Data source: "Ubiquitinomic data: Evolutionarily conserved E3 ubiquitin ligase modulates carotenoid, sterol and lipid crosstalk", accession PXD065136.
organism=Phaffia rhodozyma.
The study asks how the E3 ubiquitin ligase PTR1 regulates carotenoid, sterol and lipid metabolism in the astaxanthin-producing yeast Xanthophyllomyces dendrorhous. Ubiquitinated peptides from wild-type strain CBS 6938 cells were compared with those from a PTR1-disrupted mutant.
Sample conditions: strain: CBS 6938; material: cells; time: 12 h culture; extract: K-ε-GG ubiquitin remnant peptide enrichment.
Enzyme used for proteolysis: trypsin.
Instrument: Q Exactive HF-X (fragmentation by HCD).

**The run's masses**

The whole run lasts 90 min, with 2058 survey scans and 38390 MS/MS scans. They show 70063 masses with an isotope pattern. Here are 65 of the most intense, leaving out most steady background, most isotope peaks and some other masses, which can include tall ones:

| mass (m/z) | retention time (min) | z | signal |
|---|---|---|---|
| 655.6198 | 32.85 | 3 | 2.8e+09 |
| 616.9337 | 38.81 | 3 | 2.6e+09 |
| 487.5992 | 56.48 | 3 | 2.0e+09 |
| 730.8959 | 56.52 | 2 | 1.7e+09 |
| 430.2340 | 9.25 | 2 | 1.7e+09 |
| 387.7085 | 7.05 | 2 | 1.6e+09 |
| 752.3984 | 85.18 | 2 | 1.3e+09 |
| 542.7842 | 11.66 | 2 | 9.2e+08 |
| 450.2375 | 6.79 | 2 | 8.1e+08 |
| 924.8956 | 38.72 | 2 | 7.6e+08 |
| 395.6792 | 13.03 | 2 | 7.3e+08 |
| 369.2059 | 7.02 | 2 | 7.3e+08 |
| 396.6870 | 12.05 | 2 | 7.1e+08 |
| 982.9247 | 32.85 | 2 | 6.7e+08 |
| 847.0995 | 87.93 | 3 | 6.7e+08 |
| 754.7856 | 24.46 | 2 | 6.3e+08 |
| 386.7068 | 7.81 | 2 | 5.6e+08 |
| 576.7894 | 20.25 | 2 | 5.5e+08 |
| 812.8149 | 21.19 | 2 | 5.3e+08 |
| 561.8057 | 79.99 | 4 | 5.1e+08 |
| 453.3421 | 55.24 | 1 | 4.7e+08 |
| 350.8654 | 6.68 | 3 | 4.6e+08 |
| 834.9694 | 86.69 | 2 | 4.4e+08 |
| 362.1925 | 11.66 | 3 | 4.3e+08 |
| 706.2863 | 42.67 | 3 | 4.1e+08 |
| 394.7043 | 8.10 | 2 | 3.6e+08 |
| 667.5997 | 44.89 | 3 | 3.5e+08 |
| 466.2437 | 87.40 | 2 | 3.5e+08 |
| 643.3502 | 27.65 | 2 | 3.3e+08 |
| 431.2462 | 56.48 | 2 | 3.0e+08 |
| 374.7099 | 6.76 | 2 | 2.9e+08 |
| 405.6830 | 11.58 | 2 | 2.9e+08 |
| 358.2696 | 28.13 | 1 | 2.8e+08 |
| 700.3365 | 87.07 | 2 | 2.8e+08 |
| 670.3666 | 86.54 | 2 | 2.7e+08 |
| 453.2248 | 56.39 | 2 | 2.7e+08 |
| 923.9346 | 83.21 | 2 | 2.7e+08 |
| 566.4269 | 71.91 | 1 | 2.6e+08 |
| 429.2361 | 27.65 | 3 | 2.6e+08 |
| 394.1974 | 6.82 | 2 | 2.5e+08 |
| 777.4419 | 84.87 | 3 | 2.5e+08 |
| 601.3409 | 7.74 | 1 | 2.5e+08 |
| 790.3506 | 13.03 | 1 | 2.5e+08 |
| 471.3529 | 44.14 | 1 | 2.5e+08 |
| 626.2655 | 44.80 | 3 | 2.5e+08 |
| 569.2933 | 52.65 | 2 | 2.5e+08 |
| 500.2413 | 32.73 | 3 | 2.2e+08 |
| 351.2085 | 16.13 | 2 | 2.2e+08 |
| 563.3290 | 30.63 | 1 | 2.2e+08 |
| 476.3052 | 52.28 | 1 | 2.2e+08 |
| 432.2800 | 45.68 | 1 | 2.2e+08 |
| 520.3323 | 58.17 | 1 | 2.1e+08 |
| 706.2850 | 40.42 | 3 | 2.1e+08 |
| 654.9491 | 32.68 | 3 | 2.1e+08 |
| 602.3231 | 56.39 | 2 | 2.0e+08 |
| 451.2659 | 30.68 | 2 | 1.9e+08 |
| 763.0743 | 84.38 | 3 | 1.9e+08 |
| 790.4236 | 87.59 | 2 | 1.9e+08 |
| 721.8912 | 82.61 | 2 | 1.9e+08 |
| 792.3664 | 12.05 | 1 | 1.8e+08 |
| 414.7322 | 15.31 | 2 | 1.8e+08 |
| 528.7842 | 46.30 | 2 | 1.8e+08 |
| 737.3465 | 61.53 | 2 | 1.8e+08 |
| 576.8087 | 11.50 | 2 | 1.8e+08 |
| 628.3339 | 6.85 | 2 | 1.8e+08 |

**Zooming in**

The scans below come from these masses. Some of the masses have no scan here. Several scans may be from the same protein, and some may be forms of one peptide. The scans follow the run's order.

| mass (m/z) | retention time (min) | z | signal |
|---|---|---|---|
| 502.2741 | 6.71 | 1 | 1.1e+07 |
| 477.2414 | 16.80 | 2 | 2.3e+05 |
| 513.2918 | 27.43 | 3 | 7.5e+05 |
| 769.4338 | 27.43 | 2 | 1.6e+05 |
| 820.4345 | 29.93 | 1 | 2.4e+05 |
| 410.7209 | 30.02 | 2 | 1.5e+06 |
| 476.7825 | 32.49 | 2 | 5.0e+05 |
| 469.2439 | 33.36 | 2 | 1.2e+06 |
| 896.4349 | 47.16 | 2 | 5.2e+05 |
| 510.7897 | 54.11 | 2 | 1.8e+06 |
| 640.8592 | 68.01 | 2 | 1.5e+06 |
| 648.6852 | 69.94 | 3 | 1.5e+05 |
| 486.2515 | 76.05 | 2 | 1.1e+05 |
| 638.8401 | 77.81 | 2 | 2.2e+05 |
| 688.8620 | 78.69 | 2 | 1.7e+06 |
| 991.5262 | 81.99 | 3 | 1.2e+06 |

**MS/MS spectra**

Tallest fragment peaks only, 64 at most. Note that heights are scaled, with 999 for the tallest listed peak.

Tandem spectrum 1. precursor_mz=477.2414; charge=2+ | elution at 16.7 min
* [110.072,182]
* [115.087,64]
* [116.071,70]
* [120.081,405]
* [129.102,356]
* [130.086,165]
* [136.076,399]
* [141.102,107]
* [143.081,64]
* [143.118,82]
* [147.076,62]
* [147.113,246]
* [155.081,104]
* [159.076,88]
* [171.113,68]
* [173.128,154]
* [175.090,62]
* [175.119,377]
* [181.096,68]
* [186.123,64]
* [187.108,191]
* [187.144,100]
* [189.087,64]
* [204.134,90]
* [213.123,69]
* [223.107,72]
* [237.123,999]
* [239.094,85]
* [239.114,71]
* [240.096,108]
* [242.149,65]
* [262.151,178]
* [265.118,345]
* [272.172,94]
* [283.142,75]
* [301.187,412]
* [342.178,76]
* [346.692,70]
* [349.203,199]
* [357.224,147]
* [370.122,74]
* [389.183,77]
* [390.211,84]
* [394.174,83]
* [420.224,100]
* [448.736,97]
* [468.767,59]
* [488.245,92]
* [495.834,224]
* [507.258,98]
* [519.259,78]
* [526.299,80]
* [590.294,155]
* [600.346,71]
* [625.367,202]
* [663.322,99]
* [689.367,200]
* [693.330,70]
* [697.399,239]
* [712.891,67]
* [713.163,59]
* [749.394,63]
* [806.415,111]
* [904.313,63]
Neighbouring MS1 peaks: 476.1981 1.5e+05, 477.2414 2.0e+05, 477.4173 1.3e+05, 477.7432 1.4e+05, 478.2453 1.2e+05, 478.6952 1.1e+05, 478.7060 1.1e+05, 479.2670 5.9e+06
Possible peptides:
- TYVAAM(+15.99)PGK (0.99)
Source protein: endopeptidase La (A0A0F7SNY9, Phaffia rhodozyma)
Ions assigned: 147.113 y1 +K; 204.134 y2 +G; 301.187 y3 +P; 519.259 y5 +AM(+15.99); 590.294 y6 +A; 689.367 y7 +V; 265.118 b2 +TY; 129.102 y1-H2O; 130.086 y1-NH3; 186.123 y2-H2O; 187.108 y2-NH3; 526.299 y6-CH4SO; 625.367 y7-CH4SO; 488.245 b5-H2O; 237.123 a2; 242.149 internal VAA; 389.183 internal VAAM(+15.99); 136.076 immonium Y

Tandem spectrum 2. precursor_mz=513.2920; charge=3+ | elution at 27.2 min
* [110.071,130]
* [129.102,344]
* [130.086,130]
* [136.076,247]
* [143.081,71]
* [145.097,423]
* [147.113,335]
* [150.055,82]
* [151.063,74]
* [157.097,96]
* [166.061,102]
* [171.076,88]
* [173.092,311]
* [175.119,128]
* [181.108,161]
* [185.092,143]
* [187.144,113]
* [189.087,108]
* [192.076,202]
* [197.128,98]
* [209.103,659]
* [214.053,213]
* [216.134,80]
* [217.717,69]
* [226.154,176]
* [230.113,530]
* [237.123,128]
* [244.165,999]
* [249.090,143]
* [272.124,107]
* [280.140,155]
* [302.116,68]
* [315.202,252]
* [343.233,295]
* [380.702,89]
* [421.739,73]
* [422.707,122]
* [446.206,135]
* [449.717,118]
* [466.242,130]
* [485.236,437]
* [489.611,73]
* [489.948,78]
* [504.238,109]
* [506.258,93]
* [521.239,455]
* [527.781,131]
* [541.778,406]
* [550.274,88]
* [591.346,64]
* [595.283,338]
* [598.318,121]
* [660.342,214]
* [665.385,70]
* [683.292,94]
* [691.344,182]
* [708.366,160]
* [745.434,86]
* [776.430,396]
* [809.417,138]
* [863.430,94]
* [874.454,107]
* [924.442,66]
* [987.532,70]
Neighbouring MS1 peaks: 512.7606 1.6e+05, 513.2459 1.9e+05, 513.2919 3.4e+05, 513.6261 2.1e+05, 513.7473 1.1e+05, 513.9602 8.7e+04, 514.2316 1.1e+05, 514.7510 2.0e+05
Possible peptides:
- AHAAAQPHNALIVPK (0.99)
Source protein: Mitochondrial import inner membrane translocase subunit TIM50 (A0A0F7SML4, Phaffia rhodozyma)
Ions assigned: 147.113 y1 +K; 244.165 y2 +P; 343.233 y3 +V; 665.385 y13(2+); 489.611 y14(3+) +H; 209.103 b2 +AH; 280.140 b3 +A; 550.274 b6 +AAQ; 449.717 b9(2+) +PHN; 485.236 b10(2+) +A; 541.778 b11(2+) +L; 598.318 b12(2+) +I; 129.102 y1-H2O; 130.086 y1-NH3; 226.154 y2-H2O; 181.108 a2; 110.071 immonium H; 489.948 y14(3+) M+1

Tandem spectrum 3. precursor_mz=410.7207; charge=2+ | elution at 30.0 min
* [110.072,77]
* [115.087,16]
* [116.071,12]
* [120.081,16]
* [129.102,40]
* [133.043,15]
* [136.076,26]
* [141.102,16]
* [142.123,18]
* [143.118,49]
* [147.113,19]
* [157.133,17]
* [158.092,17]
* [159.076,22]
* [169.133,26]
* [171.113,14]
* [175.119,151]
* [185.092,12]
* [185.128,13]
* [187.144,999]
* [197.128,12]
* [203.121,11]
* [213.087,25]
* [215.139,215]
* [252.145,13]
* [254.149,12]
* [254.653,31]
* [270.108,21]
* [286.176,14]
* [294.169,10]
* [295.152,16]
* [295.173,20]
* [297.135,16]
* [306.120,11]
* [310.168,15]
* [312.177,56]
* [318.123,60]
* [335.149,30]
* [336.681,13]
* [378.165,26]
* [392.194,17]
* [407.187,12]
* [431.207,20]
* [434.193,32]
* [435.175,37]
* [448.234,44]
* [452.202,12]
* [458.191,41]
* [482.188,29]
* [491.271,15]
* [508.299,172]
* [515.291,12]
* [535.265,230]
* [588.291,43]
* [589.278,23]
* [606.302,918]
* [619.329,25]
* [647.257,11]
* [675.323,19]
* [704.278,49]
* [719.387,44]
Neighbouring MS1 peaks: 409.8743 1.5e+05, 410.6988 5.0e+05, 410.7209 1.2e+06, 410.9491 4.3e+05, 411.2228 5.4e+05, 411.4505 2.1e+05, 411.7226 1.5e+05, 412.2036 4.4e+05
Possible peptides:
- TLASLC(+57.02)R (0.98)
Source protein: COP9 signalosome complex subunit 4 (A0A0F7SL75, Phaffia rhodozyma)
Ions assigned: 175.119 y1 +R; 335.149 y2 +C(+57.02); 448.234 y3 +L; 535.265 y4 +S; 606.302 y5 +A; 719.387 y6 +L; 215.139 b2 +TL; 286.176 b3 +A; 158.092 y1-NH3; 318.123 y2-NH3; 431.207 y3-NH3; 588.291 y5-H2O; 589.278 y5-NH3; 197.128 b2-H2O; 187.144 a2; 157.133 internal LA-CO; 159.076 internal AS; 185.128 internal LA; 133.043 immonium C(cam)

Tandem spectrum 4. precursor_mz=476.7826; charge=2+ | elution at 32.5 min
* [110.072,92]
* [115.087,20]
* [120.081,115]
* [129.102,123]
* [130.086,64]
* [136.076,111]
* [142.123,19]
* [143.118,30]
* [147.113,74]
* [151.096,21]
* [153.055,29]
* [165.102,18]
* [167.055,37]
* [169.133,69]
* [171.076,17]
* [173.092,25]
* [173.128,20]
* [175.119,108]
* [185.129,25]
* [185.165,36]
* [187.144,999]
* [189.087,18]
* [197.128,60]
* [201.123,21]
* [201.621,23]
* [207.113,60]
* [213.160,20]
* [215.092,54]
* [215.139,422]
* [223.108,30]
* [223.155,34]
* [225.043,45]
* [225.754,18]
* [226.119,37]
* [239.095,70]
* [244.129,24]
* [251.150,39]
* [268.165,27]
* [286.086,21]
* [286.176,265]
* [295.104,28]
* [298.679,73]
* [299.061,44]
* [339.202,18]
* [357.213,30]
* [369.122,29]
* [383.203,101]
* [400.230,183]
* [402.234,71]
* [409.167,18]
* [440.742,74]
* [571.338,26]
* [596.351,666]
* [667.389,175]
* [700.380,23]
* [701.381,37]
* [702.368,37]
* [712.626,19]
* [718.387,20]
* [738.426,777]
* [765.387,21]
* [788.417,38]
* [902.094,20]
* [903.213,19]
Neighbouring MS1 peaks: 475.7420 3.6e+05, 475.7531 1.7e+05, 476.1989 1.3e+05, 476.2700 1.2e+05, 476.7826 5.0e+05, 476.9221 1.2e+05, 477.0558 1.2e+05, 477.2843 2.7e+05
Possible peptides:
- TIAAPVPQR (0.99)
Source protein: non-specific serine/threonine protein kinase (A0A0F7SGY1, Phaffia rhodozyma)
Ions assigned: 175.119 y1 +R; 400.230 y3 +PQ; 596.351 y5 +PV; 298.679 y5(2+); 667.389 y6 +A; 738.426 y7 +A; 215.139 b2 +TI; 286.176 b3 +A; 357.213 b4 +A; 383.203 y3-NH3; 197.128 b2-H2O; 268.165 b3-H2O; 339.202 b4-H2O; 187.144 a2; 185.129 internal IA; 226.119 internal PQ

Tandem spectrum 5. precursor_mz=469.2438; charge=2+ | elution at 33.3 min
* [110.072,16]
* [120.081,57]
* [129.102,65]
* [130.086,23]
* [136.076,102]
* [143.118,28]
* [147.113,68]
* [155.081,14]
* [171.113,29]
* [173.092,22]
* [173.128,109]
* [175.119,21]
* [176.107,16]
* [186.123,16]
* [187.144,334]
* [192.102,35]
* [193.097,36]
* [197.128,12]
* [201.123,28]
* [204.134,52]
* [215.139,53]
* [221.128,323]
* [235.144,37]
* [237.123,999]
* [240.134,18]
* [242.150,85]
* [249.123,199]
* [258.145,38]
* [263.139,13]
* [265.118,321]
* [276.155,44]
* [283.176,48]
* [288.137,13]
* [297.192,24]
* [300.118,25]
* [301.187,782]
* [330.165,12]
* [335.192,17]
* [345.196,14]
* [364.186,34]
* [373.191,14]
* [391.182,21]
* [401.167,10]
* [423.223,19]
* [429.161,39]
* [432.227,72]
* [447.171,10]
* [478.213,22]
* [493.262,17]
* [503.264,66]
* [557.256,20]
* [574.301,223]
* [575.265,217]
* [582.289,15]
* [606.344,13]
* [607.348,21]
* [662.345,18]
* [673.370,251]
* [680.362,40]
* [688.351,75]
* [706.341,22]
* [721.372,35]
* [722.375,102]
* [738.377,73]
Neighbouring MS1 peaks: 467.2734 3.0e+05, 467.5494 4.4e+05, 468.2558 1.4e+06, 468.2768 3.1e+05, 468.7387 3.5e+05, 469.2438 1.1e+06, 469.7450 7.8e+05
Relative to scan 1, this peptide measures about 16.00 Da lighter. Recurring here: scan 1's b2, y1, y2 and y3. Shifted by that mass: that scan's y5 to 503.264, y6 to 574.301, y7 to 673.370.
Possible peptides:
- TYVAAMPGK (0.99)
Source protein: endopeptidase La (A0A0F7SNY9, Phaffia rhodozyma)
Ions assigned: 147.113 y1 +K; 204.134 y2 +G; 301.187 y3 +P; 432.227 y4 +M; 503.264 y5 +A; 574.301 y6 +A; 673.370 y7 +V; 265.118 b2 +TY; 364.186 b3 +V; 129.102 y1-H2O; 130.086 y1-NH3; 186.123 y2-H2O; 283.176 y3-H2O; 237.123 a2; 143.118 internal VA-CO; 155.081 internal PG; 171.113 internal VA; 235.144 internal YV-CO; 242.150 internal VAA; 263.139 internal YV; 373.191 internal VAAM; 136.076 immonium Y
Apparently also in the isolation window: TLDLSASTK [z=2] - 215.139 b2; 330.165 b3; 335.192 y3; 493.262 y5; 606.344 y6; 688.351 b7; 721.372 y7

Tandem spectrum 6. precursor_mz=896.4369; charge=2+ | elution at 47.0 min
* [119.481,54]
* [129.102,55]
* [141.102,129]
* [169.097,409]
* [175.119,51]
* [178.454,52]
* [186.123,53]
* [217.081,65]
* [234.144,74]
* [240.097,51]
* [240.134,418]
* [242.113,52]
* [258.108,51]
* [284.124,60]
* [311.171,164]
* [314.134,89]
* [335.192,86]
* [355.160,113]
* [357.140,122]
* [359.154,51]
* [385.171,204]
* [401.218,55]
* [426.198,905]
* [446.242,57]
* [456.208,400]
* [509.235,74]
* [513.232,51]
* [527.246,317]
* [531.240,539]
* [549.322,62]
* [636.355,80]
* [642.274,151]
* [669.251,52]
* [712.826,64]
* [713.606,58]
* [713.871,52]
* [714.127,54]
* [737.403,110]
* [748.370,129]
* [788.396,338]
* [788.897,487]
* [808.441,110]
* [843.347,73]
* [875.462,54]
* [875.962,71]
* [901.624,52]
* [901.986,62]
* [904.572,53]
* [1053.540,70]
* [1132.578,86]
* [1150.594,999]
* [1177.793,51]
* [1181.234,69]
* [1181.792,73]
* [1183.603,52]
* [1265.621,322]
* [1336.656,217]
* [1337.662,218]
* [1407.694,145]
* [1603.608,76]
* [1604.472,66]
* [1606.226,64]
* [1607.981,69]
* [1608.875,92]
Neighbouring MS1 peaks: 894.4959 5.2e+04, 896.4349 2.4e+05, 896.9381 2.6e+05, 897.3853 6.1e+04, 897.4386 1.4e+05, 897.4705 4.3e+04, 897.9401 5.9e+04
Possible peptides:
- TDPAAADPSSAATSTLTSK (0.99)
Source protein: endopeptidase La (A0A0F7SNY9, Phaffia rhodozyma)
Ions assigned: 234.144 y2 +SK; 335.192 y3 +T; 549.322 y5 +TL; 636.355 y6 +S; 737.403 y7 +T; 808.441 y8 +A; 1053.540 y11 +SSA; 1150.594 y12 +P; 1265.621 y13 +D; 1336.656 y14 +A; 1407.694 y15 +A; 788.396 y17(2+) +PA; 217.081 b2 +TD; 314.134 b3 +P; 385.171 b4 +A; 456.208 b5 +A; 527.246 b6 +A; 642.274 b7 +D; 129.102 y1-H2O; 1132.578 y12-H2O; 509.235 b6-H2O; 141.102 internal PA-CO; 169.097 internal PA; 240.134 internal PAA; 258.108 internal AAD; 284.124 internal DPA; 311.171 internal PAAA; 355.160 internal DPAA; 426.198 internal PAAAD; 788.897 y17(2+) M+1; 1337.662 y14 M+1

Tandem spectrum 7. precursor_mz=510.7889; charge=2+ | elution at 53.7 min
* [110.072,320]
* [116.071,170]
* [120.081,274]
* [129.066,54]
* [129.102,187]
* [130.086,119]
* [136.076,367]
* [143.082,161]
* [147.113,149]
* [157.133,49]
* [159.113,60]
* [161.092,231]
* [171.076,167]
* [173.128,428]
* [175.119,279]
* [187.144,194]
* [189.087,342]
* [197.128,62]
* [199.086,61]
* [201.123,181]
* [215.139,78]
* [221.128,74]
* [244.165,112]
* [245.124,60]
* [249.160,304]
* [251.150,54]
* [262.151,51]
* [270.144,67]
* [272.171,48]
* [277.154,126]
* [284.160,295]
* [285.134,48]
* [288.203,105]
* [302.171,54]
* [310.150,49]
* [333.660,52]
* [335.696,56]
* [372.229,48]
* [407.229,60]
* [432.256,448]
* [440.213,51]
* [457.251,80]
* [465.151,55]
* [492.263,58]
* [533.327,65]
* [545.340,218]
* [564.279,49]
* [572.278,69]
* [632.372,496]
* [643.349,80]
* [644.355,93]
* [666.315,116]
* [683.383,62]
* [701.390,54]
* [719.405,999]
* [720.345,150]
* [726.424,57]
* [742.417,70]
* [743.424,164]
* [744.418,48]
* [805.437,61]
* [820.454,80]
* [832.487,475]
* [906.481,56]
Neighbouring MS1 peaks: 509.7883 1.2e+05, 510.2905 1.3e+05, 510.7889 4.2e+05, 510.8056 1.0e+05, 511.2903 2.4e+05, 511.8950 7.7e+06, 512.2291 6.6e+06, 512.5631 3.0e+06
Possible peptides:
- STLSSIGLSR (0.99)
Source protein: Very-long-chain 3-oxoacyl-CoA reductase (A0A0F7SVB2, Phaffia rhodozyma)
Ions assigned: 175.119 y1 +R; 262.151 y2 +S; 432.256 y4 +GL; 545.340 y5 +I; 632.372 y6 +S; 719.405 y7 +S; 832.487 y8 +L; 189.087 b2 +ST; 302.171 b3 +L; 245.124 y2-NH3; 701.390 y7-H2O; 171.076 b2-H2O; 284.160 b3-H2O; 161.092 a2; 173.128 internal LS-CO; 187.144 internal TL-CO; 197.128 internal TL-H2O; 201.123 internal LS; 215.139 internal TL

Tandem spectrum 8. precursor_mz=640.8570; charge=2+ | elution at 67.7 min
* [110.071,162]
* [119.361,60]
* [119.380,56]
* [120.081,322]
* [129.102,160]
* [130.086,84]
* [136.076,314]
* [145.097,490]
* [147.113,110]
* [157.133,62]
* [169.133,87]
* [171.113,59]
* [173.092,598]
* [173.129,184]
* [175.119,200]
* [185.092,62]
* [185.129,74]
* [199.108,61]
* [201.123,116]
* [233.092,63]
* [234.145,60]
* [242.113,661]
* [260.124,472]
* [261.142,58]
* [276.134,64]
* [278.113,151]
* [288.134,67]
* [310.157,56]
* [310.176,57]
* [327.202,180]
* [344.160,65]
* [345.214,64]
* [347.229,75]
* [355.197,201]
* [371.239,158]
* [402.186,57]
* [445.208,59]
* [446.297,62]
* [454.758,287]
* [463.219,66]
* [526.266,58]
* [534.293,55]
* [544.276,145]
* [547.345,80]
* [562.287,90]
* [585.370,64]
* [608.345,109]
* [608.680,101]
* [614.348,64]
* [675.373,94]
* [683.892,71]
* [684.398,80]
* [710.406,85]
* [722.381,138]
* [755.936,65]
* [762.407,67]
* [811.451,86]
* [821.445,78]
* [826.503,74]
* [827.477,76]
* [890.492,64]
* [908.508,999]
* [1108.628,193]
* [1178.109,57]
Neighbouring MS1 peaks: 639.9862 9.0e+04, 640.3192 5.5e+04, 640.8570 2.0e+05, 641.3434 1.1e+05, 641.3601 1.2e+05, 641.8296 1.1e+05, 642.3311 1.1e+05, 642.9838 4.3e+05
Possible peptides:
- TASLPTYTVLSK (0.99)
Source protein: COP9 signalosome complex subunit 4 (A0A0F7SL75, Phaffia rhodozyma)
Ions assigned: 147.113 y1 +K; 234.145 y2 +S; 347.229 y3 +L; 446.297 y4 +V; 547.345 y5 +T; 710.406 y6 +Y; 811.451 y7 +T; 908.508 y8 +P; 454.758 y8(2+); 1108.628 y10 +SL; 173.092 b2 +TA; 260.124 b3 +S; 129.102 y1-H2O; 130.086 y1-NH3; 890.492 y8-H2O; 242.113 b3-H2O; 355.197 b4-H2O; 145.097 a2; 171.113 internal PT-CO; 173.129 internal SL-CO; 199.108 internal PT; 201.123 internal SL; 463.219 internal PTYT; 562.287 internal PTYTV; 675.373 internal PTYTVL; 136.076 immonium Y

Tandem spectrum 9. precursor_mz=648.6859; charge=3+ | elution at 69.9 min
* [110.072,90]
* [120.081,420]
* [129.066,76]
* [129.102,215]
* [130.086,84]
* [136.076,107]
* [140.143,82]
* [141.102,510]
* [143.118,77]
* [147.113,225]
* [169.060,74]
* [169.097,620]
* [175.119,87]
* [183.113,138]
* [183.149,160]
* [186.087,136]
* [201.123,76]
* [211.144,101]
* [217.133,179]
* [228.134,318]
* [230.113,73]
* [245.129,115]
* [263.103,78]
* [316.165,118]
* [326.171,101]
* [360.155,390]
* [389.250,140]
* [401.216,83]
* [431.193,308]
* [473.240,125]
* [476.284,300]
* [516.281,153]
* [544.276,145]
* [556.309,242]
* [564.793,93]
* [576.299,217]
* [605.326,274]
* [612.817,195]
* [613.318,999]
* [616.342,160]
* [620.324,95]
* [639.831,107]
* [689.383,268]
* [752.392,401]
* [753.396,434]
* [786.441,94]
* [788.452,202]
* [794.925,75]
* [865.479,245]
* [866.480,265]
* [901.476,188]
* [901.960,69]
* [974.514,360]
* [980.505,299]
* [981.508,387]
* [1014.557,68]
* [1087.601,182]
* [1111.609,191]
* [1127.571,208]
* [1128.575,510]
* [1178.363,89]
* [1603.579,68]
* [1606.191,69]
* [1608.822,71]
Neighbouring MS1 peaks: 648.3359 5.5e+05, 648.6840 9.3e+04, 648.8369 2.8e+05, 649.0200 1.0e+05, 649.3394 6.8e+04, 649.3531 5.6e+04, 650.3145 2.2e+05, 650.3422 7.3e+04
Possible peptides:
- GAVQTTGK(+114.04)LGEVINESVK (0.99)
Source protein: endopeptidase La (A0A0F7SNY9, Phaffia rhodozyma)
Ions assigned: 147.113 y1 +K; 576.299 y5; 689.383 y6 +I; 788.452 y7 +V; 974.514 y9 +GE; 1087.601 y10 +L; 794.925 y14(2+); 129.066 b2 +GA; 228.134 b3 +V; 129.102 y1-H2O; 130.086 y1-NH3

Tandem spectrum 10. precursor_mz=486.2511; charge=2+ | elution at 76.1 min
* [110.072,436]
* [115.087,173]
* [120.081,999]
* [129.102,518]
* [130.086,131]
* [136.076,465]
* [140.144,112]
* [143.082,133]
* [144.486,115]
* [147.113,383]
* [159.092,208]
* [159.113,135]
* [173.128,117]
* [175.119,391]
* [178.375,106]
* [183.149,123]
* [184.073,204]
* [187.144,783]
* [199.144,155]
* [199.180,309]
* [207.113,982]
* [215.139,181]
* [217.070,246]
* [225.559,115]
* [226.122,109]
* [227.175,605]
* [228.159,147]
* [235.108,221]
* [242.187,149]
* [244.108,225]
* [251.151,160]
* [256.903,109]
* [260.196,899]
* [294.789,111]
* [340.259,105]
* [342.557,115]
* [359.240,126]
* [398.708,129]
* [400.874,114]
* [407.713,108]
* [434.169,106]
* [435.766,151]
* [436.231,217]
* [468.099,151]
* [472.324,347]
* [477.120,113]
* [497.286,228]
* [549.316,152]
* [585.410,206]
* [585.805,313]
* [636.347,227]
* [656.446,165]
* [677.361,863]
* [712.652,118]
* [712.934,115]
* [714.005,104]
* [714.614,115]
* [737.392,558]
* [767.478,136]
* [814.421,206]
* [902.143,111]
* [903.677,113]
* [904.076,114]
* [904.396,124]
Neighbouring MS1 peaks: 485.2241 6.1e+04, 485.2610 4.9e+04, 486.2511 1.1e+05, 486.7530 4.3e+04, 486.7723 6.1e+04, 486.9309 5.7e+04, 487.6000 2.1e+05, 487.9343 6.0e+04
Possible peptides:
- SFTSLFNR (0.99)
Source protein: HSP20-like chaperone (A0A0F7SX35, Phaffia rhodozyma)
Ions assigned: 175.119 y1 +R; 436.231 y3 +FN; 549.316 y4 +L; 636.347 y5 +S; 737.392 y6 +T; 235.108 b2 +SF; 207.113 a2; 120.081 immonium F

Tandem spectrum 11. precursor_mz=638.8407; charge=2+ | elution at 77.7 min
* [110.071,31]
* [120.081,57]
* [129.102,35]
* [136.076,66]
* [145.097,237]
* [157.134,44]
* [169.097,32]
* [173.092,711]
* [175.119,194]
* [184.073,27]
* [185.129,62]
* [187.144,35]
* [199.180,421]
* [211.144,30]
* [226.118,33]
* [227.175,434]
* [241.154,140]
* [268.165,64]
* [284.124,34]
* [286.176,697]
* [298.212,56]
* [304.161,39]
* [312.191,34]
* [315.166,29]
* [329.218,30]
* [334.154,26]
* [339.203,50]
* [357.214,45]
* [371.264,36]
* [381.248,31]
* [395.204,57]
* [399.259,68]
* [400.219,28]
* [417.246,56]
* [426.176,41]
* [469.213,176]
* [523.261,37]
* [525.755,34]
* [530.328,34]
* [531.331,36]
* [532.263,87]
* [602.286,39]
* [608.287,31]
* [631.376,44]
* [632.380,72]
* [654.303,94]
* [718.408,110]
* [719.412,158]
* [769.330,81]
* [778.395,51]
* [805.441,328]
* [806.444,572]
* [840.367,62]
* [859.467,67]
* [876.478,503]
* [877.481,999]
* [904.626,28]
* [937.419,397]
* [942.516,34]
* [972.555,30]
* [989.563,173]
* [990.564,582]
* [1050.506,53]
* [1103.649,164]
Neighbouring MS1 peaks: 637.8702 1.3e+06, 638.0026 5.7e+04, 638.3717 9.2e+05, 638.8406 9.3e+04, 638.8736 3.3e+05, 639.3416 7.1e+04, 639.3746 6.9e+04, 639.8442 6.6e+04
Possible peptides:
- LIIPADMGYGAR (0.99)
Source protein: peptidylprolyl isomerase (A0A0F7SN15, Phaffia rhodozyma)
Ions assigned: 175.119 y1 +R; 523.261 y5; 654.303 y6 +M; 769.330 y7 +D; 840.367 y8 +A; 937.419 y9 +P; 469.213 y9(2+); 1050.506 y10 +I; 525.755 y10(2+); 227.175 b2 +LI; 199.180 a2; 284.124 internal PAD; 136.076 immonium Y
Apparently also in the isolation window: TALLASSTLLER [z=2] - 173.092 b2; 286.176 b3; 304.161 y2; 399.259 b4; 417.246 y3; 530.328 y4; 631.376 y5; 718.408 y6; 805.441 y7; 876.478 y8; 989.563 y9

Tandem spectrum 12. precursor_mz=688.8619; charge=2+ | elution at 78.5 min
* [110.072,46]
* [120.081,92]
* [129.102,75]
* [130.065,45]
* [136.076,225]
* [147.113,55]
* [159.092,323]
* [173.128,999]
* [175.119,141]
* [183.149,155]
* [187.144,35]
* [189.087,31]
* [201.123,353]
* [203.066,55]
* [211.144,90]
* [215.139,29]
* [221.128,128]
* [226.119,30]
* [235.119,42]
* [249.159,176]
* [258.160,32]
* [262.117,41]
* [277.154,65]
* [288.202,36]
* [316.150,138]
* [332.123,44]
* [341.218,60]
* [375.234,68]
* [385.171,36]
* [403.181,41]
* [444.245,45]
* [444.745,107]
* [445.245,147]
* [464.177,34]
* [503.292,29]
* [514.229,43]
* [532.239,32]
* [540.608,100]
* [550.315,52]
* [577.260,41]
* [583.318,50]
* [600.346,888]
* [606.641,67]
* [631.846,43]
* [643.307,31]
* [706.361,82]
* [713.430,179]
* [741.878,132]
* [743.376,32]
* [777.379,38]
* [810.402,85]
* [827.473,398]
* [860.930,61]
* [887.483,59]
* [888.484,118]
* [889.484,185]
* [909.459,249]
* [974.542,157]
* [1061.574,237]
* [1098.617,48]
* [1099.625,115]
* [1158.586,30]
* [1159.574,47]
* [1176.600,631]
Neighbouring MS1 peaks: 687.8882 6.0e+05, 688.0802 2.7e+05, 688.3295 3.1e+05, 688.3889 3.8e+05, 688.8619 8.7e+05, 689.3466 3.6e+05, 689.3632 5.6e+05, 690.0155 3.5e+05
Possible peptides:
- TVDSFNLPQSLR (0.99)
Source protein: endopeptidase La (A0A0F7SNY9, Phaffia rhodozyma)
Ions assigned: 175.119 y1 +R; 288.202 y2 +L; 375.234 y3 +S; 503.292 y4 +Q; 600.346 y5 +P; 713.430 y6 +L; 827.473 y7 +N; 974.542 y8 +F; 1061.574 y9 +S; 1176.600 y10 +D; 201.123 b2 +TV; 316.150 b3 +D; 403.181 b4 +S; 777.379 b7 +FNL; 583.318 y5-NH3; 1158.586 y10-H2O; 1159.574 y10-NH3; 385.171 b4-H2O; 532.239 b5-H2O; 173.128 a2; 183.149 internal LP-CO; 203.066 internal DS; 211.144 internal LP; 226.119 internal PQ; 262.117 internal FN; 464.177 internal DSFN; 120.081 immonium F

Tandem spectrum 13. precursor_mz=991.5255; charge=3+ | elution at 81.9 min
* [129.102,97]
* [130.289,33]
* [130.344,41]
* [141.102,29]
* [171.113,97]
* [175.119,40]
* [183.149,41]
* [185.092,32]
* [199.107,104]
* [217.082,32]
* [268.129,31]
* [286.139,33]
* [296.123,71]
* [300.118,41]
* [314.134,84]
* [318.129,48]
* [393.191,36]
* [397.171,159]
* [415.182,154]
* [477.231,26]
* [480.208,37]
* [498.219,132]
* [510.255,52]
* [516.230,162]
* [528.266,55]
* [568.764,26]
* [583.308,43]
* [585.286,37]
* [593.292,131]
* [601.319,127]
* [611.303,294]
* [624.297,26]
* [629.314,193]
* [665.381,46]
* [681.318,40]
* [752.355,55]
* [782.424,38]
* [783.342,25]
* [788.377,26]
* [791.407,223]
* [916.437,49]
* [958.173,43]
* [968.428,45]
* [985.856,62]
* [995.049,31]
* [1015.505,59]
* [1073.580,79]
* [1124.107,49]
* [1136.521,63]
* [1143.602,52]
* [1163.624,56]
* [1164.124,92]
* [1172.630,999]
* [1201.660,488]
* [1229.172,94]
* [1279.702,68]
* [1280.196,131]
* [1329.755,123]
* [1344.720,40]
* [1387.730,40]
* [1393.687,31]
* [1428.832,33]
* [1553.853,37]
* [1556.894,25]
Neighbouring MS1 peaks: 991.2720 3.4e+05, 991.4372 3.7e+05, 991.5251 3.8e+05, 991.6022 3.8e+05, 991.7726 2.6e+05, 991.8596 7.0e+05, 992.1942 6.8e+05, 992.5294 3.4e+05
Possible peptides:
- TPSETLPTGTTTTQQVKPLSIPTTVSMR (0.99)
Source protein: endopeptidase La (A0A0F7SNY9, Phaffia rhodozyma)
Ions assigned: 175.119 y1 +R; 393.191 y3 +SM; 791.407 y7; 1201.660 y11; 1329.755 y12 +K; 665.381 y12(2+); 1428.832 y13 +V; 1556.894 y14 +Q; 1073.580 y20(2+); 1124.107 y21(2+) +T; 1172.630 y22(2+) +P; 1229.172 y23(2+) +L; 1279.702 y24(2+) +T; 1387.730 y26(2+) +SE; 199.107 b2 +TP; 286.139 b3 +S; 415.182 b4 +E; 516.230 b5 +T; 629.314 b6 +L; 1163.624 y22-H2O(2+); 1164.124 y22-NH3(2+); 268.129 b3-H2O; 397.171 b4-H2O; 498.219 b5-H2O; 611.303 b6-H2O; 171.113 a2; 601.319 a6; 985.856 parent-NH3(3+); 185.092 internal PS; 217.082 internal SE; 296.123 internal PSE-H2O; 300.118 internal SET-H2O; 314.134 internal PSE; 318.129 internal SET; 528.266 internal PSETL; 1280.196 y24(2+) M+1

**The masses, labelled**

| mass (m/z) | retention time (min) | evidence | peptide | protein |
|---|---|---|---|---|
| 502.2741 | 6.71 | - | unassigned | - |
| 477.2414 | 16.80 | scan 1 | TYVAAM(+15.99)PGK | endopeptidase La (A0A0F7SNY9) |
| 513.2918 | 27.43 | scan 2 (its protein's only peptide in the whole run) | AHAAAQPHNALIVPK | Mitochondrial import inner membrane translocase subunit TIM50 (A0A0F7SML4) (rests on one peptide) |
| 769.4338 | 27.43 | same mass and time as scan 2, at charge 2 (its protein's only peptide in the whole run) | AHAAAQPHNALIVPK | Mitochondrial import inner membrane translocase subunit TIM50 (A0A0F7SML4) (rests on one peptide) |
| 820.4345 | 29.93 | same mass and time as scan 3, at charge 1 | TLASLC(+57.02)R | COP9 signalosome complex subunit 4 (A0A0F7SL75) |
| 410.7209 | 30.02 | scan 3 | TLASLC(+57.02)R | COP9 signalosome complex subunit 4 (A0A0F7SL75) |
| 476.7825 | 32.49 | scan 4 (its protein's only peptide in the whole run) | TIAAPVPQR | non-specific serine/threonine protein kinase (A0A0F7SGY1) (rests on one peptide) |
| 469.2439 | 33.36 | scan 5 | TYVAAMPGK | endopeptidase La (A0A0F7SNY9) |
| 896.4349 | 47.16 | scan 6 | TDPAAADPSSAATSTLTSK | endopeptidase La (A0A0F7SNY9) |
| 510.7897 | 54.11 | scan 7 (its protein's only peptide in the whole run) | STLSSIGLSR | Very-long-chain 3-oxoacyl-CoA reductase (A0A0F7SVB2) (rests on one peptide) |
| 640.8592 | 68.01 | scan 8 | TASLPTYTVLSK | COP9 signalosome complex subunit 4 (A0A0F7SL75) |
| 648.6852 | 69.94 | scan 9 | GAVQTTGK(+114.04)LGEVINESVK | endopeptidase La (A0A0F7SNY9) |
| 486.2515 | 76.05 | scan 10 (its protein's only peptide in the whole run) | SFTSLFNR | HSP20-like chaperone (A0A0F7SX35) (rests on one peptide) |
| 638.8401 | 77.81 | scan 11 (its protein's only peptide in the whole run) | LIIPADMGYGAR | peptidylprolyl isomerase (A0A0F7SN15) (rests on one peptide) |
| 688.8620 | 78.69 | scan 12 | TVDSFNLPQSLR | endopeptidase La (A0A0F7SNY9) |
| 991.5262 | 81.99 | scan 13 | TPSETLPTGTTTTQQVKPLSIPTTVSMR | endopeptidase La (A0A0F7SNY9) |

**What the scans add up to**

- Scans 1, 5, 6, 9, 12 and 13: 5 peptides of endopeptidase La (A0A0F7SNY9, Phaffia rhodozyma). These scans cover residues 110-128, 630-641, 720-728, 946-973 and 1028-1045 of its 1214 residues.
- Scans 3 and 8: 2 peptides of COP9 signalosome complex subunit 4 (A0A0F7SL75, Phaffia rhodozyma). These scans cover residues 247-253 and 257-268 of its 503 residues.